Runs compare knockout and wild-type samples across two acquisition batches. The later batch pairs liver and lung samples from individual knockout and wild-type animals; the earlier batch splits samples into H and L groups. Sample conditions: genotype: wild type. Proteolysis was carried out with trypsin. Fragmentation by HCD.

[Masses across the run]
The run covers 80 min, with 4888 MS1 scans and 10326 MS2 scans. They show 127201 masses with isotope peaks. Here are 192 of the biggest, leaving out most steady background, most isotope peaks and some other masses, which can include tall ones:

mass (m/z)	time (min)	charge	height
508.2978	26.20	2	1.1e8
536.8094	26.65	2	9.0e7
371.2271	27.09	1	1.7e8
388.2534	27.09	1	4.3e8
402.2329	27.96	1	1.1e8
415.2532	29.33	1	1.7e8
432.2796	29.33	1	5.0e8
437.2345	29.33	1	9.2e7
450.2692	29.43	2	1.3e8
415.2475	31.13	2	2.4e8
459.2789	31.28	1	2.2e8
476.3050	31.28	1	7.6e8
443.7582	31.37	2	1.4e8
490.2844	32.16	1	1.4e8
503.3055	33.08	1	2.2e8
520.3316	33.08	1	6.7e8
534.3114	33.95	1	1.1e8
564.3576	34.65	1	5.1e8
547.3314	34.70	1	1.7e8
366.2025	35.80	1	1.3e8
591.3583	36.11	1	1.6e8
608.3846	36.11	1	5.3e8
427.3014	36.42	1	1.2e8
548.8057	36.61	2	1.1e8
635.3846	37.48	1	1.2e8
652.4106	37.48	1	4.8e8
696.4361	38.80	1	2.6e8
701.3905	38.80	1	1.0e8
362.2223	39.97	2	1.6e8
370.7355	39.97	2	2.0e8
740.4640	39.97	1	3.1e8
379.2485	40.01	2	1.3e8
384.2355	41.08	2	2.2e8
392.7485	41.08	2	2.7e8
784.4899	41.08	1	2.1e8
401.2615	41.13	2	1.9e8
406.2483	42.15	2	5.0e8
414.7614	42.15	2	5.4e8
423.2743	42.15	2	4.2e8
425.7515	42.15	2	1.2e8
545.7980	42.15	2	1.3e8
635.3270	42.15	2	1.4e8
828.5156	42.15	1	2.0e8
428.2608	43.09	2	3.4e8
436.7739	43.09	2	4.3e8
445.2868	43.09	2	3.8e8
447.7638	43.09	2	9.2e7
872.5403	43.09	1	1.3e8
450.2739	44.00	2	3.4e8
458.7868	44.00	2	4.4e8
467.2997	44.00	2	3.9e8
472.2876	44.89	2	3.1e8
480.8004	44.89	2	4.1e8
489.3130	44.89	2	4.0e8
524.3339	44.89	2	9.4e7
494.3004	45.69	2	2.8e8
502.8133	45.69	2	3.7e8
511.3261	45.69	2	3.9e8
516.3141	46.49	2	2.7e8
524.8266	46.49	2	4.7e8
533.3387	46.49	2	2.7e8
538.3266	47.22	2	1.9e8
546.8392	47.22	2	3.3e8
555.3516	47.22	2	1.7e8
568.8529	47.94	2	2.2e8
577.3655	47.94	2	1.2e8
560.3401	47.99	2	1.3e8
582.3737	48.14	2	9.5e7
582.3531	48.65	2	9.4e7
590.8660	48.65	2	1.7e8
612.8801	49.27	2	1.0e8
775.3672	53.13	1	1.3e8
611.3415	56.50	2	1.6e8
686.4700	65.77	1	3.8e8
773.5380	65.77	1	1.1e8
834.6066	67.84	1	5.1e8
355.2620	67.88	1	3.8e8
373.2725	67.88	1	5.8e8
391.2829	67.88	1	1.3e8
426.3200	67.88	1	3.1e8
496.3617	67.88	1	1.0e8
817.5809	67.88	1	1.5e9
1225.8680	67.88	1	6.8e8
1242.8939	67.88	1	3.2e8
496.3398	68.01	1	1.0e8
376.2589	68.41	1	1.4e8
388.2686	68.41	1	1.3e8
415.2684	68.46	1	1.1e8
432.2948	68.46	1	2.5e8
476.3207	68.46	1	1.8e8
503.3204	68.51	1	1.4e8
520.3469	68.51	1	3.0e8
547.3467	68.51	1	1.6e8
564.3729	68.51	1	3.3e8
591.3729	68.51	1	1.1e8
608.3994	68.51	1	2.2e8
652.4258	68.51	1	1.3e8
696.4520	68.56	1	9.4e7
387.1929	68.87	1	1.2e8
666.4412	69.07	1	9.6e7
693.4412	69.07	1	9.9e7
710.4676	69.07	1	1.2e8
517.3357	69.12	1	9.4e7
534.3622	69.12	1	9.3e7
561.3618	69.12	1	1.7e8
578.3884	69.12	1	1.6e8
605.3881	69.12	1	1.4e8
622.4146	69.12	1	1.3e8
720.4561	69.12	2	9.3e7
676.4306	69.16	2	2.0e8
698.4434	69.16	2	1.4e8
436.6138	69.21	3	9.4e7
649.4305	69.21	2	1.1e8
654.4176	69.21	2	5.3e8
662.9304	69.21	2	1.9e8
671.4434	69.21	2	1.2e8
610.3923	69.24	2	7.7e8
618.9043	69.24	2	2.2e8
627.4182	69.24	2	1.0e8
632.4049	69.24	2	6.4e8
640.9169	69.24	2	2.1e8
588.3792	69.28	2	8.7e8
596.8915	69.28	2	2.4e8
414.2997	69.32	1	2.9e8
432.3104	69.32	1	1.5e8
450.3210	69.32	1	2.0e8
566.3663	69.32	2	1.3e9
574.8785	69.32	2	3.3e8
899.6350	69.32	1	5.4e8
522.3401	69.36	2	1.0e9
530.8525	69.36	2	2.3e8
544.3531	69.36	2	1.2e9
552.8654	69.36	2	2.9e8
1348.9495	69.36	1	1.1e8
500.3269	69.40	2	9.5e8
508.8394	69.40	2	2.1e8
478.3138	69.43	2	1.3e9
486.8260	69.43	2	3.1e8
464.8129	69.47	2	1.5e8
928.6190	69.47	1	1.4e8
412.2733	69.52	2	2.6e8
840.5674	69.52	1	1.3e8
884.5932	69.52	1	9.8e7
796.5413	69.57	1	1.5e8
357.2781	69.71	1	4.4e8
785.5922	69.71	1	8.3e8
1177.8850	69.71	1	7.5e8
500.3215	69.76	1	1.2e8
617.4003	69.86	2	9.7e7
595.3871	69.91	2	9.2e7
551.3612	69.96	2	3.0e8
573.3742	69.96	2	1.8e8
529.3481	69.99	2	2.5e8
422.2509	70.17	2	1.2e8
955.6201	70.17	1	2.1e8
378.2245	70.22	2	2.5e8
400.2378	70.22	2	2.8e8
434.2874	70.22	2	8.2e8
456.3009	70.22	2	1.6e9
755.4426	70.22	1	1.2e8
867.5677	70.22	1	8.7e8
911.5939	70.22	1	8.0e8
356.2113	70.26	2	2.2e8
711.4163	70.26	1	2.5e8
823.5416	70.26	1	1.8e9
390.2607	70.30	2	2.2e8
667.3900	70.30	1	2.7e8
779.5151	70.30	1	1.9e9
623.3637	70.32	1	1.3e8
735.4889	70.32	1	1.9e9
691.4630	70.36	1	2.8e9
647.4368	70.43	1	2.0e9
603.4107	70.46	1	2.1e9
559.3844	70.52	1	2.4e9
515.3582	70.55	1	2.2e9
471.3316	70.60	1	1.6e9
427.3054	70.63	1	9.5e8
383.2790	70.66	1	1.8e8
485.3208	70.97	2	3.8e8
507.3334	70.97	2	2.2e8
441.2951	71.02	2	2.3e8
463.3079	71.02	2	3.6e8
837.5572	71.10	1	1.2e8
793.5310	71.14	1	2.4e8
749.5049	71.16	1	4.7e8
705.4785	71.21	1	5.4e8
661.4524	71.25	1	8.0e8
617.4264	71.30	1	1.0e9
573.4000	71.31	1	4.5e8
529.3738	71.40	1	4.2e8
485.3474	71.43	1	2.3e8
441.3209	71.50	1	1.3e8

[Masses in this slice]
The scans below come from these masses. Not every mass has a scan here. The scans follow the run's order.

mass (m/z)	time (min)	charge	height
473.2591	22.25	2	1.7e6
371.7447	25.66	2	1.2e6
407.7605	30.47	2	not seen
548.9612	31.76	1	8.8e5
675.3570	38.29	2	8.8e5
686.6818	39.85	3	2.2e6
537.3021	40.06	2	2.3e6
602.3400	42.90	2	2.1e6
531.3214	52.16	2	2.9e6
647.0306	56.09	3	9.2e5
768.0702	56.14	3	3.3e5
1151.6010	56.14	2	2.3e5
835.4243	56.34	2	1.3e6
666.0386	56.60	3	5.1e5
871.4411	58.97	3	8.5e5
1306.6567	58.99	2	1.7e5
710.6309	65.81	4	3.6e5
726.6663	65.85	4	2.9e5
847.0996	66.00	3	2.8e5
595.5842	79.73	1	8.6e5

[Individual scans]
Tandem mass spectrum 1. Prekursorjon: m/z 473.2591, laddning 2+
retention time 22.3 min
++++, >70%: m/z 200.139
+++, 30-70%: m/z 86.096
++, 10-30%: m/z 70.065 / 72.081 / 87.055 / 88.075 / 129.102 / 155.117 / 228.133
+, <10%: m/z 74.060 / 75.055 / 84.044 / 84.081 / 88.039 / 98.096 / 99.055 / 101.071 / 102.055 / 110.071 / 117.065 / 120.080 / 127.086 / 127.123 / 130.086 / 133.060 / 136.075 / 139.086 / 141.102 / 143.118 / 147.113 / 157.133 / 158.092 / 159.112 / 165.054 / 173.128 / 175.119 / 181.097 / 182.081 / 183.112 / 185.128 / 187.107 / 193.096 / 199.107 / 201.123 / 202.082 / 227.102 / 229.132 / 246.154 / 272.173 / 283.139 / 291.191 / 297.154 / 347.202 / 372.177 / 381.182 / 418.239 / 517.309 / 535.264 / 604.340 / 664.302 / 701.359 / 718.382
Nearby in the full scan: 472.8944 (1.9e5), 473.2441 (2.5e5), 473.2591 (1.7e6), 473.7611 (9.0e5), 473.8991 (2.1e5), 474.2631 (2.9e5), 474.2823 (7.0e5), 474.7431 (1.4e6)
Candidates:
  [Carbamidomethyl]-GLNSVATAR (0.70)
Labelled peaks:
mz,ion
72.081,immonium V
74.060,immonium T
86.096,immonium L/I
87.055,a1
158.092,y1-NH3
159.112,int(SV-CO)
175.119,y1
187.107,int(SV)
200.139,a2
202.082,int(NS)
228.133,b2
246.154,y2
347.202,y3
418.239,y4
517.309,y5
604.340,y6
701.359,y7-NH3
718.382,y7

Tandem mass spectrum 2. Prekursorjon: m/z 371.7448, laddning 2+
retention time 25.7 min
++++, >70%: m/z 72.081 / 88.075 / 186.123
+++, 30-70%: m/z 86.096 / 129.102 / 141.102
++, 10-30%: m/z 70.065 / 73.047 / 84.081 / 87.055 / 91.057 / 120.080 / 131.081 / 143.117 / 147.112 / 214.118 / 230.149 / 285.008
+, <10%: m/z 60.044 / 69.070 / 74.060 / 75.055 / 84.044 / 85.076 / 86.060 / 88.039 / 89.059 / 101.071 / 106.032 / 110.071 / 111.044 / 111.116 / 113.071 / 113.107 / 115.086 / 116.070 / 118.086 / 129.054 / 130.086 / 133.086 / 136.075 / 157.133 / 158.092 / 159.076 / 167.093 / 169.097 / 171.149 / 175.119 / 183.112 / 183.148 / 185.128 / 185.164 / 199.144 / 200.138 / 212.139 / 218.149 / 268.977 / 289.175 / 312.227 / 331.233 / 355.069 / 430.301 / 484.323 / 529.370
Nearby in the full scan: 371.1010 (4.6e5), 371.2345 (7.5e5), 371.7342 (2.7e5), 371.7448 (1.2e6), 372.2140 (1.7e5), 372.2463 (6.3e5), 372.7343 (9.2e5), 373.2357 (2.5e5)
Candidates:
  [Carbamidomethyl]-GVVVLAK (0.65)
Labelled peaks:
mz,ion
72.081,immonium V
84.081,immonium K-NH3
86.096,immonium L/I
87.055,a1
129.102,y1-H2O
130.086,y1-NH3
147.112,y1
186.123,a2
200.138,y2-H2O
214.118,b2
218.149,y2
312.227,int(VVL)
331.233,y3
430.301,y4
529.370,y5

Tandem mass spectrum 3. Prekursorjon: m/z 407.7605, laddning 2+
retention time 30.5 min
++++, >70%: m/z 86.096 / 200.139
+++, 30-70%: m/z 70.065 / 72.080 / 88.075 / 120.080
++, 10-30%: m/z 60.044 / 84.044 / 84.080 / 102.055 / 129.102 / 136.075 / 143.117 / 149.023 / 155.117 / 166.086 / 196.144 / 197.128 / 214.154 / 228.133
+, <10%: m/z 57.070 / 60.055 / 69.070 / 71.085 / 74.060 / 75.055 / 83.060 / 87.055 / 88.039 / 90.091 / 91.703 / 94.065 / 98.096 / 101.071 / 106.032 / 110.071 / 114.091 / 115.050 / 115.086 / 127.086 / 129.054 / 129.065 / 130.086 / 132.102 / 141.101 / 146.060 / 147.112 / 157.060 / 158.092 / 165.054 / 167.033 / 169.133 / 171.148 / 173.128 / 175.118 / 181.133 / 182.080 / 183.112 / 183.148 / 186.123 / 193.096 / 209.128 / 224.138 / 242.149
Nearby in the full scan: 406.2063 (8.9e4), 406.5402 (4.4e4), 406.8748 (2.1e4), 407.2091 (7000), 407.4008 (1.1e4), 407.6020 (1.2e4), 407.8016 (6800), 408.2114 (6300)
Candidates: unassigned

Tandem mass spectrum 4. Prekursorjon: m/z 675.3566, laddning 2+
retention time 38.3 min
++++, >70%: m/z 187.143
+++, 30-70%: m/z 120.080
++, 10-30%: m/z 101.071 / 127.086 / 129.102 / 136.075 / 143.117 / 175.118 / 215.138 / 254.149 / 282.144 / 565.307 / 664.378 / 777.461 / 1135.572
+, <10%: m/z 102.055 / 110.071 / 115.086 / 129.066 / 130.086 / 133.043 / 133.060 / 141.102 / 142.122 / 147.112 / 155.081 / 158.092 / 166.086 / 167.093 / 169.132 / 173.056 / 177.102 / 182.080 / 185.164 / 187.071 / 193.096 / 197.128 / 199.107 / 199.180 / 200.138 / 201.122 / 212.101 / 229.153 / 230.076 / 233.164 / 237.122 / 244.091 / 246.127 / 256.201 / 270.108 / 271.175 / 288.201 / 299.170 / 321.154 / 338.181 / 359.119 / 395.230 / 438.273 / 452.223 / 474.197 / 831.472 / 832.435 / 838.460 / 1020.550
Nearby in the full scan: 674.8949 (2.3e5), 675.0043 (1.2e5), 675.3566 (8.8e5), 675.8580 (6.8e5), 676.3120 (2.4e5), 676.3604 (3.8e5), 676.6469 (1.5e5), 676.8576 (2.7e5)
Candidates:
  TLDGGELVINYR (0.99)
Labelled peaks:
mz,ion
102.055,immonium E
136.075,immonium Y
158.092,y1-NH3
173.056,int(DG)
175.118,y1
187.071,int(GE)
187.143,a2
197.128,b2-H2O
215.138,b2
230.076,int(DGG)
244.091,int(GGE)
321.154,y2-NH3
338.181,y2
359.119,int(DGGE)
452.223,y3
565.307,y4
664.378,y5
777.461,y6
1020.550,y9
1135.572,y10

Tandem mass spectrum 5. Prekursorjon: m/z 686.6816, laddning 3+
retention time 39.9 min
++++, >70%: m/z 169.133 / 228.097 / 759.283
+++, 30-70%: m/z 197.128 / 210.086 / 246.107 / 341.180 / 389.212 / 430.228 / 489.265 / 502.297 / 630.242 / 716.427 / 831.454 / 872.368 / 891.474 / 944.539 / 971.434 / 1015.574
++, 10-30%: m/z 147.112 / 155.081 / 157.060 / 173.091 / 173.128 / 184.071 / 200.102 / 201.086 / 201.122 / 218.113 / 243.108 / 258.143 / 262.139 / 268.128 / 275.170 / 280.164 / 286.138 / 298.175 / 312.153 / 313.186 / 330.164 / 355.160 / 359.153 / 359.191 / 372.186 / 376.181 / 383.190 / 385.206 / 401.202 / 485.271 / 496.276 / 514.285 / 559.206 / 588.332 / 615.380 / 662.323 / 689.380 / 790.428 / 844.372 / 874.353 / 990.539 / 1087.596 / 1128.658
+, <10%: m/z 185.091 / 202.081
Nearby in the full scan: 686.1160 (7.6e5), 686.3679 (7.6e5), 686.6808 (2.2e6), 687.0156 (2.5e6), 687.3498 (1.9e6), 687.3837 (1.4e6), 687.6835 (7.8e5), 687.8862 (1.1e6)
Candidates:
  [Carbamidomethyl]-GC[Carbamidomethyl]FHAEIVPVTTTVLNDK (0.45)
  GC[Carbamidomethyl]FH[Carbamidomethyl]AEIVPVTTTVLNDK (0.25)
Too few site-determining ions to place the modification firmly.
Labelled peaks (best match):
mz,ion
147.112,y1
262.139,y2
280.164,int(PVT-H2O)
298.175,int(PVT)
359.153,y3-NH3
376.181,y3
489.265,y4
559.206,b4
588.332,y5
630.242,b5
689.380,y6
759.283,b6
790.428,y7
844.372,a7
872.368,b7
891.474,y8
971.434,b8
990.539,y9
1087.596,y10

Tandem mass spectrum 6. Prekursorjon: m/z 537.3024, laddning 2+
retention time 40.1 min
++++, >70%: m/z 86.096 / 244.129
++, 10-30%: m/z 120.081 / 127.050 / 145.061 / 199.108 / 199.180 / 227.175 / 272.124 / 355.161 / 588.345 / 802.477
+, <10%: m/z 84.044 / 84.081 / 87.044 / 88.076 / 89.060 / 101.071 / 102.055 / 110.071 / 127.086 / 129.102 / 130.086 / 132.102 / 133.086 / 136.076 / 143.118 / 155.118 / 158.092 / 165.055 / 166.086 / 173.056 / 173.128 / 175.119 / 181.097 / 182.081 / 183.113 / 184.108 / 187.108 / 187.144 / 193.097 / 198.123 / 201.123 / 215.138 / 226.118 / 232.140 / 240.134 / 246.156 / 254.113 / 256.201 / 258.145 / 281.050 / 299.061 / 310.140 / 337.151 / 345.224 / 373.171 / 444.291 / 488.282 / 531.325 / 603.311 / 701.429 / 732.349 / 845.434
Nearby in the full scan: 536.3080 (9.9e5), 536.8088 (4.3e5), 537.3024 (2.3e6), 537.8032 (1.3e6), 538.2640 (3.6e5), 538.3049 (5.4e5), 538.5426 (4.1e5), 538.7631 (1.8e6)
Candidates:
  [Carbamidomethyl]-DVTLGSVLGR (0.80)
  D[Carbamidomethyl]VTLGSVLGR (0.05)
Too few site-determining ions to place the modification firmly.
Labelled peaks (best match):
mz,ion
86.096,immonium L/I
145.061,a1
158.092,y1-NH3
173.056,b1
173.128,int(VT-CO)
175.119,y1
183.113,int(VT-H2O)
187.108,int(SV)
187.144,int(TL-CO)
201.123,int(VT)
215.138,int(TL)
232.140,y2
240.134,int(LGS-H2O)
244.129,a2
254.113,b2-H2O
258.145,int(LGS)
272.124,b2
345.224,y3
355.161,b3-H2O
373.171,b3
444.291,y4
531.325,y5
588.345,y6
701.429,y7
802.477,y8

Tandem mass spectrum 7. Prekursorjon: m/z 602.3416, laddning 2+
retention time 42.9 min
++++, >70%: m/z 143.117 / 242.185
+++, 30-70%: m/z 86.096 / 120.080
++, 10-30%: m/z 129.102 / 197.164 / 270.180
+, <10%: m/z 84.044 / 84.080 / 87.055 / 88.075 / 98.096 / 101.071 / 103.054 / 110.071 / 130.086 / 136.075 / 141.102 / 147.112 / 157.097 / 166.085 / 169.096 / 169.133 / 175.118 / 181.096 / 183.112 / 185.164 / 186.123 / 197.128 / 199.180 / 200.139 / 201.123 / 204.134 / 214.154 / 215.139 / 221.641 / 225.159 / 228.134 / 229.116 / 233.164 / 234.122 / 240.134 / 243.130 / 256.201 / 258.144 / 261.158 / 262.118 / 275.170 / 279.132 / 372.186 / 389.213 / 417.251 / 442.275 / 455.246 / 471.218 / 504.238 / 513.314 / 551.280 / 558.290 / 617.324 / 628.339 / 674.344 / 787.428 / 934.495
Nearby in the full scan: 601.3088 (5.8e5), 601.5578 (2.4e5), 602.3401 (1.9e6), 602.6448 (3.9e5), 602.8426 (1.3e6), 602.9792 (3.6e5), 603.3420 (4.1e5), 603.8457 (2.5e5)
Candidates:
  [Carbamidomethyl]-LVFLGLDNAGK (0.75)
Labelled peaks:
mz,ion
84.080,immonium K-NH3
86.096,immonium L/I
87.055,immonium N
120.080,immonium F
129.102,y1-H2O
130.086,y1-NH3
143.117,a1
147.112,y1
186.123,y2-H2O
201.123,int(LD-CO)
204.134,y2
229.116,int(LD)
233.164,int(FL-CO)
242.185,a2
258.144,y3-NH3
261.158,int(FL)
270.180,b2
275.170,y3
372.186,y4-NH3
389.213,y4
417.251,b3
504.238,y5
617.324,y6
674.344,y7
787.428,y8
934.495,y9

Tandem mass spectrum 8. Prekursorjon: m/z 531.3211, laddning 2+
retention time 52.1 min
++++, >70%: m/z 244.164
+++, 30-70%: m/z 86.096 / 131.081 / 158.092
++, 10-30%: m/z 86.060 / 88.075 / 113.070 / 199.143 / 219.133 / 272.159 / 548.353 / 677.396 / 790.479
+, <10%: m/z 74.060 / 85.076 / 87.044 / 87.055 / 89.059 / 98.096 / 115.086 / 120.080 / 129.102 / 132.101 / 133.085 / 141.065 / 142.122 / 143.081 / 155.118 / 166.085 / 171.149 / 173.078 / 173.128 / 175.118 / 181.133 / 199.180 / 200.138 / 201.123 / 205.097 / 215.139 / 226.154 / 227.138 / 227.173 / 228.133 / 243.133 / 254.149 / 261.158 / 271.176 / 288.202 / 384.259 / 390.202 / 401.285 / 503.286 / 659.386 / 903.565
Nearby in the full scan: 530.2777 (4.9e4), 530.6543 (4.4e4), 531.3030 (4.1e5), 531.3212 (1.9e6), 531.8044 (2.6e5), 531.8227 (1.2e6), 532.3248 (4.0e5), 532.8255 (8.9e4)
Candidates:
  [Carbamidomethyl]-TLIEFLLR (0.90)
Labelled peaks:
mz,ion
74.060,immonium T
86.096,immonium L/I
120.080,immonium F
131.081,a1
158.092,y1-NH3
175.118,y1
199.180,int(LI-CO)
215.139,int(IE-CO)
227.173,int(LI)
243.133,int(IE)
244.164,a2
254.149,b2-H2O
261.158,int(FL)
271.176,y2-NH3
272.159,b2
288.202,y2
384.259,y3-NH3
390.202,int(IEF)
401.285,y3
503.286,int(LIEF)
548.353,y4
659.386,y5-H2O
677.396,y5
790.479,y6
903.565,y7

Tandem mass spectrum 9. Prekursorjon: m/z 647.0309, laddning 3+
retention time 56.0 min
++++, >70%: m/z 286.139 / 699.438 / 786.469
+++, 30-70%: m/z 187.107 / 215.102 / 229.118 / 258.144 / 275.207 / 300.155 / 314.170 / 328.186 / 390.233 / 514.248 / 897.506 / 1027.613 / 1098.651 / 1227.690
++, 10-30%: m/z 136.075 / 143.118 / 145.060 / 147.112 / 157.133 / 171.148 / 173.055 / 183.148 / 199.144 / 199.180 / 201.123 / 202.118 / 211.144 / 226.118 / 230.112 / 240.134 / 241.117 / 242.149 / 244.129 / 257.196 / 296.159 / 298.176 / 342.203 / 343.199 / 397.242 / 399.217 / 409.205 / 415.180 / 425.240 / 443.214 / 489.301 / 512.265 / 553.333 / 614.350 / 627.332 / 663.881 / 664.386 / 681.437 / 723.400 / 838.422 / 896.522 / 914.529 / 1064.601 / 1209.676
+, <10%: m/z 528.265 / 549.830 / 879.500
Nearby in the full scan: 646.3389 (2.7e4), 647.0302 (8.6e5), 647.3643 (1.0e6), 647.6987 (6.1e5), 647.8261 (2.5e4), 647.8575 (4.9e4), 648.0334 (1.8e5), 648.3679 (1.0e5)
Candidates:
  DGLLDVVEALQSPLVDKK (0.99)
Labelled peaks:
mz,ion
145.060,a2
147.112,y1
171.148,int(VV-CO)
173.055,b2
183.148,int(PL-CO)
187.107,y3-NH3 2+
199.144,int(VV)
201.123,int(LD-CO)
211.144,int(PL)
215.102,int(DV)
229.118,int(LD)
242.149,int(LQ)
244.129,int(DK)
257.196,y2-H2O
258.144,a3
275.207,y2
286.139,b3
298.176,int(SPL)
300.155,int(VEA)
314.170,int(DVV)
328.186,int(LDV)
342.203,int(LLD)
343.199,int(VDK)
390.233,y3
397.242,int(SPLV)
425.240,int(PLVD)
443.214,int(DVVE)
489.301,y4
514.248,b5
549.830,y10 2+
553.333,int(PLVDK)
614.350,y11 2+
663.881,y12 2+
664.386,y12 2+ iso1
699.438,y6
786.469,y7
896.522,y8-H2O
897.506,y8-NH3
914.529,y8
1027.613,y9
1098.651,y10
1209.676,y11-H2O
1227.690,y11

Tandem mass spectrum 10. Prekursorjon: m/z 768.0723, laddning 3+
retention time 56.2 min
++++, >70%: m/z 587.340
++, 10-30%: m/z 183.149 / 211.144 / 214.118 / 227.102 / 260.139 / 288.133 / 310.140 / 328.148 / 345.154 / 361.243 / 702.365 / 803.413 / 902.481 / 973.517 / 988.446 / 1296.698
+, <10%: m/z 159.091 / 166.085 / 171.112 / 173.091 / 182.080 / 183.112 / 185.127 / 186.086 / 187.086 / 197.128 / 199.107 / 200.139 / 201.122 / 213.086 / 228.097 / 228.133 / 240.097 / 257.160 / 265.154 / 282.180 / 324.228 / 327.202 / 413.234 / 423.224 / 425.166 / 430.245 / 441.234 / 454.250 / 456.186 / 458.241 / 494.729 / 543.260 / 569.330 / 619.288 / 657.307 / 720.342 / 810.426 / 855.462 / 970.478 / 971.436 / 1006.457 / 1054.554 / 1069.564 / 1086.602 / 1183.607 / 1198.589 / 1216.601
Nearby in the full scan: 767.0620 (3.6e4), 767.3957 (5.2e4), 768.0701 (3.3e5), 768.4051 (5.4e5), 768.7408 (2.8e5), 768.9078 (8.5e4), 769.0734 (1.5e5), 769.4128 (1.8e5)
Candidates:
  TWGLFDGQTPLLAVTDPETIK (0.99)
Labelled peaks:
mz,ion
159.091,immonium W
171.112,int(GL)
183.112,int(VT-H2O)
183.149,int(PL-CO)
185.127,int(LA)
186.086,int(GQ)
199.107,int(TP)
201.122,int(VT)
211.144,int(PL)
213.086,int(DP)
227.102,int(PE)
260.139,a2
288.133,b2
310.140,int(PET-H2O)
324.228,int(PLL)
328.148,int(PET)
345.154,b3
361.243,y3
430.245,a4
441.234,int(PETI)
458.241,b4
569.330,y5-H2O
587.340,y5
702.365,y6
720.342,b6
803.413,y7
902.481,y8
973.517,y9
988.446,b9-H2O
1006.457,b9
1069.564,y10-NH3
1086.602,y10
1198.589,b11-H2O
1216.601,b11

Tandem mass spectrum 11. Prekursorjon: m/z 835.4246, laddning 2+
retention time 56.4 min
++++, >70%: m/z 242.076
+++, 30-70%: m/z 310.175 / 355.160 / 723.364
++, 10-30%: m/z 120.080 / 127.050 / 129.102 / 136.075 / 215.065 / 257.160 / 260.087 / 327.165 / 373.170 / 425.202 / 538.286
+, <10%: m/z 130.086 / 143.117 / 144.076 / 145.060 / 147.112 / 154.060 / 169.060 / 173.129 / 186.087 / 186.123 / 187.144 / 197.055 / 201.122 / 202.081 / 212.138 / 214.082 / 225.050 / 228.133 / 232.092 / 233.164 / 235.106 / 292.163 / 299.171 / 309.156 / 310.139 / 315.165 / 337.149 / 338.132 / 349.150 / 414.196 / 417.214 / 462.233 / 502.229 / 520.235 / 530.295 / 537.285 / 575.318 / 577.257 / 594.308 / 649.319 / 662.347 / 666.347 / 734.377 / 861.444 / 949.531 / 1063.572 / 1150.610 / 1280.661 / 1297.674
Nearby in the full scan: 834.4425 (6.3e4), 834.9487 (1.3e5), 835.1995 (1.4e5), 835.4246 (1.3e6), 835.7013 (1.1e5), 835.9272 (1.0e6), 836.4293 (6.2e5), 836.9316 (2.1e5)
Candidates:
  [Carbamidomethyl]-DSIFSNLIGQLDYK (0.70)
Labelled peaks:
mz,ion
120.080,immonium F
129.102,y1-H2O
130.086,y1-NH3
136.075,immonium Y
145.060,a1
147.112,y1
173.129,int(SI-CO)
186.087,int(GQ)
201.122,int(SI)
202.081,int(SN)
228.133,int(NL)
232.092,a2
235.106,int(FS)
242.076,b2-H2O
260.087,b2
292.163,y2-H2O
299.171,int(IGQ)
310.175,y2
315.165,int(SNL)
349.150,int(FSN)
355.160,b3-H2O
373.170,b3
414.196,int(GQLD)
425.202,y3
462.233,int(IFSN)
502.229,b4-H2O
520.235,b4
538.286,y4
649.319,y5-NH3
666.347,y5
723.364,y6
949.531,y8
1063.572,y9
1150.610,y10
1297.674,y11

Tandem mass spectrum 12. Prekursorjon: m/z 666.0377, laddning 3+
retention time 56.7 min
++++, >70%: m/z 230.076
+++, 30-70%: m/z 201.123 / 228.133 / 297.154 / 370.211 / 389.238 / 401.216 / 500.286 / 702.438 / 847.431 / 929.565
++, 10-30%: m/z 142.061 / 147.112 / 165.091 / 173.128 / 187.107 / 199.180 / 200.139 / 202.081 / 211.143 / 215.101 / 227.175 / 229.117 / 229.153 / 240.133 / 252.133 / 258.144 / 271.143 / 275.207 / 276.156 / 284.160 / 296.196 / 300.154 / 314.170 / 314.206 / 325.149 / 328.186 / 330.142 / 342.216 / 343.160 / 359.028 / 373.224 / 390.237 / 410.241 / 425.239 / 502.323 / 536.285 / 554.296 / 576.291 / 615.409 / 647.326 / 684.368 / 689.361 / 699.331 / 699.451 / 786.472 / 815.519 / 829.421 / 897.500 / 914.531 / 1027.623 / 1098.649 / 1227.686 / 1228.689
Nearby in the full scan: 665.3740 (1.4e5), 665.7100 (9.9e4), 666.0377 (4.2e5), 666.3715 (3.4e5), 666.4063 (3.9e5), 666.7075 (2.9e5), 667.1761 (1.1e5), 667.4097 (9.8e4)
Compared with scan 9, the neutral mass is about 57.02 Da heavier. Recurring here: that scan's y2, y3, y6, y7, y8, y9, y10 and y11. Moved by the same mass: scan 9's b2 to 230.076, b3 to 343.160.
Candidates:
  [Carbamidomethyl]-DGLLDVVEALQSPLVDKK (0.65)
Labelled peaks:
mz,ion
147.112,y1
187.107,y3-NH3 2+
202.081,a2
230.076,b2
275.207,y2
300.154,int(VEA)
314.170,int(DVV)
325.149,b3-H2O
328.186,int(LDV)
343.160,b3
390.237,y3
425.239,int(PLVD)
699.451,y6
786.472,y7
897.500,y8-NH3
914.531,y8
1027.623,y9
1098.649,y10
1227.686,y11
1228.689,y11 iso1

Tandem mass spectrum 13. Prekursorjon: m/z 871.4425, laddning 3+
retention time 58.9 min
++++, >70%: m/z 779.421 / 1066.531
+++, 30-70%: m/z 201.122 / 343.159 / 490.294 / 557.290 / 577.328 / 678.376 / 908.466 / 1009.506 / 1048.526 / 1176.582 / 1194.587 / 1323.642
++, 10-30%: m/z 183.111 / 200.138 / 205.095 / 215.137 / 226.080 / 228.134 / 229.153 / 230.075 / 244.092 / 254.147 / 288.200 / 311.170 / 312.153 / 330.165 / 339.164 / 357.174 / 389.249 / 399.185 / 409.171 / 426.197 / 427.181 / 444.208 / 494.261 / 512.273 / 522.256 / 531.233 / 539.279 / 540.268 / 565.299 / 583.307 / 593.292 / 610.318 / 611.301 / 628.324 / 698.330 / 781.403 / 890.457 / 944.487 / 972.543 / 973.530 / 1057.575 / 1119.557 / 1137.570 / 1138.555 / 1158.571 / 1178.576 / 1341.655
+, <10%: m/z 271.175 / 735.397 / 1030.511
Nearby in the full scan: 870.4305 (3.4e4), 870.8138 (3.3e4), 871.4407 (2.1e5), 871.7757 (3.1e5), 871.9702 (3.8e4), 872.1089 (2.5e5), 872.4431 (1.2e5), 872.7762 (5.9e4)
Candidates:
  SLENLASTINDLFGAGTETTSTTLR (0.99)
Labelled peaks:
mz,ion
183.111,b2-H2O
200.138,int(NL-CO)
201.122,b2
205.095,int(FG)
215.137,int(TI)
226.080,int(EN-H2O)
228.134,int(NL)
230.075,int(ND)
244.092,int(EN)
271.175,y2-NH3
288.200,y2
312.153,b3-H2O
330.165,b3
339.164,int(LEN-H2O)
343.159,int(IND)
357.174,int(LEN)
389.249,y3
426.197,b4-H2O
427.181,b4-NH3
444.208,b4
490.294,y4
539.279,b5-H2O
540.268,b5-NH3
557.290,b5
577.328,y5
610.318,b6-H2O
611.301,b6-NH3
628.324,b6
678.376,y6
698.330,b7-NH3
779.421,y7
890.457,y8-H2O
908.466,y8
1009.506,y9
1048.526,y10-H2O
1066.531,y10
1119.557,y11-H2O
1137.570,y11
1158.571,b11
1176.582,y12-H2O
1194.587,y12
1323.642,y13-H2O
1341.655,y13

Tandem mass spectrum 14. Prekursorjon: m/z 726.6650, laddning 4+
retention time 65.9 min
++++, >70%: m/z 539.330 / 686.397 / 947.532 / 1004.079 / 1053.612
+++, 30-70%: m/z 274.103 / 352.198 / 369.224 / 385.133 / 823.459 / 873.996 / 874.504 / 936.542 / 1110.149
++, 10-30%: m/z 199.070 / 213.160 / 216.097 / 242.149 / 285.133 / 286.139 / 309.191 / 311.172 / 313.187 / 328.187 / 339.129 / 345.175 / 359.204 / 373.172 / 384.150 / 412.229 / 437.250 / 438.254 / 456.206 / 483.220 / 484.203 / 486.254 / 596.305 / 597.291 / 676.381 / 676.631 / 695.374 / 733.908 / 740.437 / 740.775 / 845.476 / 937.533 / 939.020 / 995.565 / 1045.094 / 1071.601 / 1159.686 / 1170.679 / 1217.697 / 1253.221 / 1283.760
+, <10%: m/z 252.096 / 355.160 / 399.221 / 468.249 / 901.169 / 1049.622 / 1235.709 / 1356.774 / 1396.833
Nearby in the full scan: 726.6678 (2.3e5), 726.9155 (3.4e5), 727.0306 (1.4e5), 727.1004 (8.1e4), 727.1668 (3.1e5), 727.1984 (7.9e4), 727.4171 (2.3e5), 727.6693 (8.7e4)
Candidates:
  ALQSADVIVLFGARLNWILHFGLPPR (0.99)
Labelled peaks:
mz,ion
213.160,int(VI)
216.097,int(QS)
242.149,int(LQ)
274.103,int(SAD)
285.133,int(HF)
286.139,int(ADV)
313.187,b3
328.187,int(DVI)
352.198,y3-NH3
369.224,y3
373.172,int(SADV)
399.221,int(ADVI)
412.229,y7 2+
539.330,y5
686.397,y6
740.437,y19 3+
740.775,y19 3+ iso1
823.459,y7
845.476,y14 2+
873.996,y15 2+
874.504,y15 2+ iso1
936.542,y8
939.020,y16-NH3 2+
947.532,y16 2+
995.565,y17-NH3 2+
1004.079,y17 2+
1045.094,y18-NH3 2+
1049.622,y9
1053.612,y18 2+
1110.149,y19 2+
1159.686,y20 2+
1235.709,y10

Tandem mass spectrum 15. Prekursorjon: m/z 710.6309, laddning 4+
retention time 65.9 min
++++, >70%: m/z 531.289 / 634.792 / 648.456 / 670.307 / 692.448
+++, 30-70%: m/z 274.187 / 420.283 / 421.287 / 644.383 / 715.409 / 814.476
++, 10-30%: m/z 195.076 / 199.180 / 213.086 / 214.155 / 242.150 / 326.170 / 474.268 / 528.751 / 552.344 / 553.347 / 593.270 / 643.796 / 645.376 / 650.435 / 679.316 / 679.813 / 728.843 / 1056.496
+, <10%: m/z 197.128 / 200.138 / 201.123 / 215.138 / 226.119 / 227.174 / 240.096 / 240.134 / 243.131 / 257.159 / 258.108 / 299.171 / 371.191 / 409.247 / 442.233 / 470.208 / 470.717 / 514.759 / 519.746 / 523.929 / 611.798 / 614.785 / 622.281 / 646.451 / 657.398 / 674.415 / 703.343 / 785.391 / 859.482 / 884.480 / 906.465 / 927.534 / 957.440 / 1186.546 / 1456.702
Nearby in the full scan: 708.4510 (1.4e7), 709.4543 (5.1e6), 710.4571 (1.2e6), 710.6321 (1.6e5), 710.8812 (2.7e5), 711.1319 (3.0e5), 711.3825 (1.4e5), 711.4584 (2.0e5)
Candidates:
  [Carbamidomethyl]-IAGC[Carbamidomethyl]LHM[Oxidation]TVETAVLIETLVALGAEVR (0.60)
Labelled peaks:
mz,ion
197.128,int(TL-H2O)
199.180,int(LI-CO)
201.123,int(TV)
214.155,a2
215.138,int(TL)
227.174,int(LI)
240.096,int(GAE-H2O)
242.150,b2
243.131,int(IE)
257.159,y2-NH3
258.108,int(GAE)
274.187,y2
299.171,b3
371.191,int(LGAE)
470.208,b8-H2O 2+
474.268,y4
519.746,b9-H2O 2+
528.751,b9 2+
531.289,y5
593.270,b10 2+
634.792,b11-H2O 2+
643.796,b11 2+
670.307,b12-H2O 2+
679.316,b12 2+
679.813,b12 2+ iso1
715.409,y7
728.843,b13 2+
785.391,b14 2+
814.476,y8
1056.496,b9
1456.702,b13

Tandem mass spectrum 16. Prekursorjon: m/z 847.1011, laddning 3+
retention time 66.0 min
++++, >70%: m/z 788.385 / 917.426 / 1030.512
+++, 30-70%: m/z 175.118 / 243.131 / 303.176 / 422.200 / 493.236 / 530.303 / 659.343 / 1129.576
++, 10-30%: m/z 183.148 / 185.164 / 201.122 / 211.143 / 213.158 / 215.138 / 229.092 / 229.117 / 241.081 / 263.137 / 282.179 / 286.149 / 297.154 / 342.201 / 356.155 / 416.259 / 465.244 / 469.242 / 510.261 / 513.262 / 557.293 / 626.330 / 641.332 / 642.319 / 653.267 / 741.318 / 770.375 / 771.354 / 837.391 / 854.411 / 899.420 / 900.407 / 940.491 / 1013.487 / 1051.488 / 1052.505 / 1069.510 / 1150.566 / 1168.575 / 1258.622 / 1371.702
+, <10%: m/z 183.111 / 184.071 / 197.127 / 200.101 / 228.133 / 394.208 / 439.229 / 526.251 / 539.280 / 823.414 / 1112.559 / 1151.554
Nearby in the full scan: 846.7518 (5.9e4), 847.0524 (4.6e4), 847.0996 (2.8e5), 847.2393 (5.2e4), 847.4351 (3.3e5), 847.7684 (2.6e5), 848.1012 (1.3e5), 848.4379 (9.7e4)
Candidates:
  GGNPLAC[Carbamidomethyl]AIGSAVLEVIEEENLQR (0.99)
Labelled peaks:
mz,ion
175.118,y1
183.148,int(PL-CO)
185.164,int(VL-CO)
201.122,int(EV-CO)
211.143,int(PL)
213.158,int(VL)
215.138,int(LE-CO)
228.133,int(NL)
229.092,b3
229.117,int(EV)
243.131,int(LE)
282.179,int(PLA)
286.149,y2-NH3
303.176,y2
342.201,int(VLE)
416.259,y3
422.200,b5-NH3
439.229,b5
493.236,b6-NH3
510.261,b6
530.303,y4
626.330,int(PLAC[Carbamidomethyl]AI)
641.332,y5-H2O
642.319,y5-NH3
653.267,b7-NH3
659.343,y5
770.375,y6-H2O
771.354,y6-NH3
788.385,y6
837.391,b9-NH3
854.411,b9
899.420,y7-H2O
900.407,y7-NH3
917.426,y7
1013.487,y8-NH3
1030.512,y8
1051.488,b12-H2O
1069.510,b12
1112.559,y9-NH3
1129.576,y9
1150.566,b13-H2O
1151.554,b13-NH3
1168.575,b13
1258.622,y10
1371.702,y11

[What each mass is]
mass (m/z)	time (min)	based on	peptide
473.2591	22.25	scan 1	[Carbamidomethyl]-GLNSVATAR (uncertain)
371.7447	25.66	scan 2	[Carbamidomethyl]-GVVVLAK (uncertain)
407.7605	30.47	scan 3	unknown
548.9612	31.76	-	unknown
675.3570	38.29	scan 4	TLDGGELVINYR
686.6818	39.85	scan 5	[Carbamidomethyl]-GC[Carbamidomethyl]FHAEIVPVTTTVLNDK (only a guess)
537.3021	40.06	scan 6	[Carbamidomethyl]-DVTLGSVLGR (site uncertain)
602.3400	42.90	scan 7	[Carbamidomethyl]-LVFLGLDNAGK (uncertain)
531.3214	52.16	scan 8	[Carbamidomethyl]-TLIEFLLR
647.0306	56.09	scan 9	DGLLDVVEALQSPLVDKK
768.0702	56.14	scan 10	TWGLFDGQTPLLAVTDPETIK
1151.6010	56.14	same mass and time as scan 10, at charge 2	TWGLFDGQTPLLAVTDPETIK
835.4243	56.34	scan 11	[Carbamidomethyl]-DSIFSNLIGQLDYK (uncertain)
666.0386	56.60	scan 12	[Carbamidomethyl]-DGLLDVVEALQSPLVDKK (uncertain)
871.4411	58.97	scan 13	SLENLASTINDLFGAGTETTSTTLR
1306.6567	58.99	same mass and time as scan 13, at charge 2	SLENLASTINDLFGAGTETTSTTLR
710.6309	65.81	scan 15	[Carbamidomethyl]-IAGC[Carbamidomethyl]LHM[Oxidation]TVETAVLIETLVALGAEVR (uncertain)
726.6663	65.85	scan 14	ALQSADVIVLFGARLNWILHFGLPPR
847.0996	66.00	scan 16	GGNPLAC[Carbamidomethyl]AIGSAVLEVIEEENLQR
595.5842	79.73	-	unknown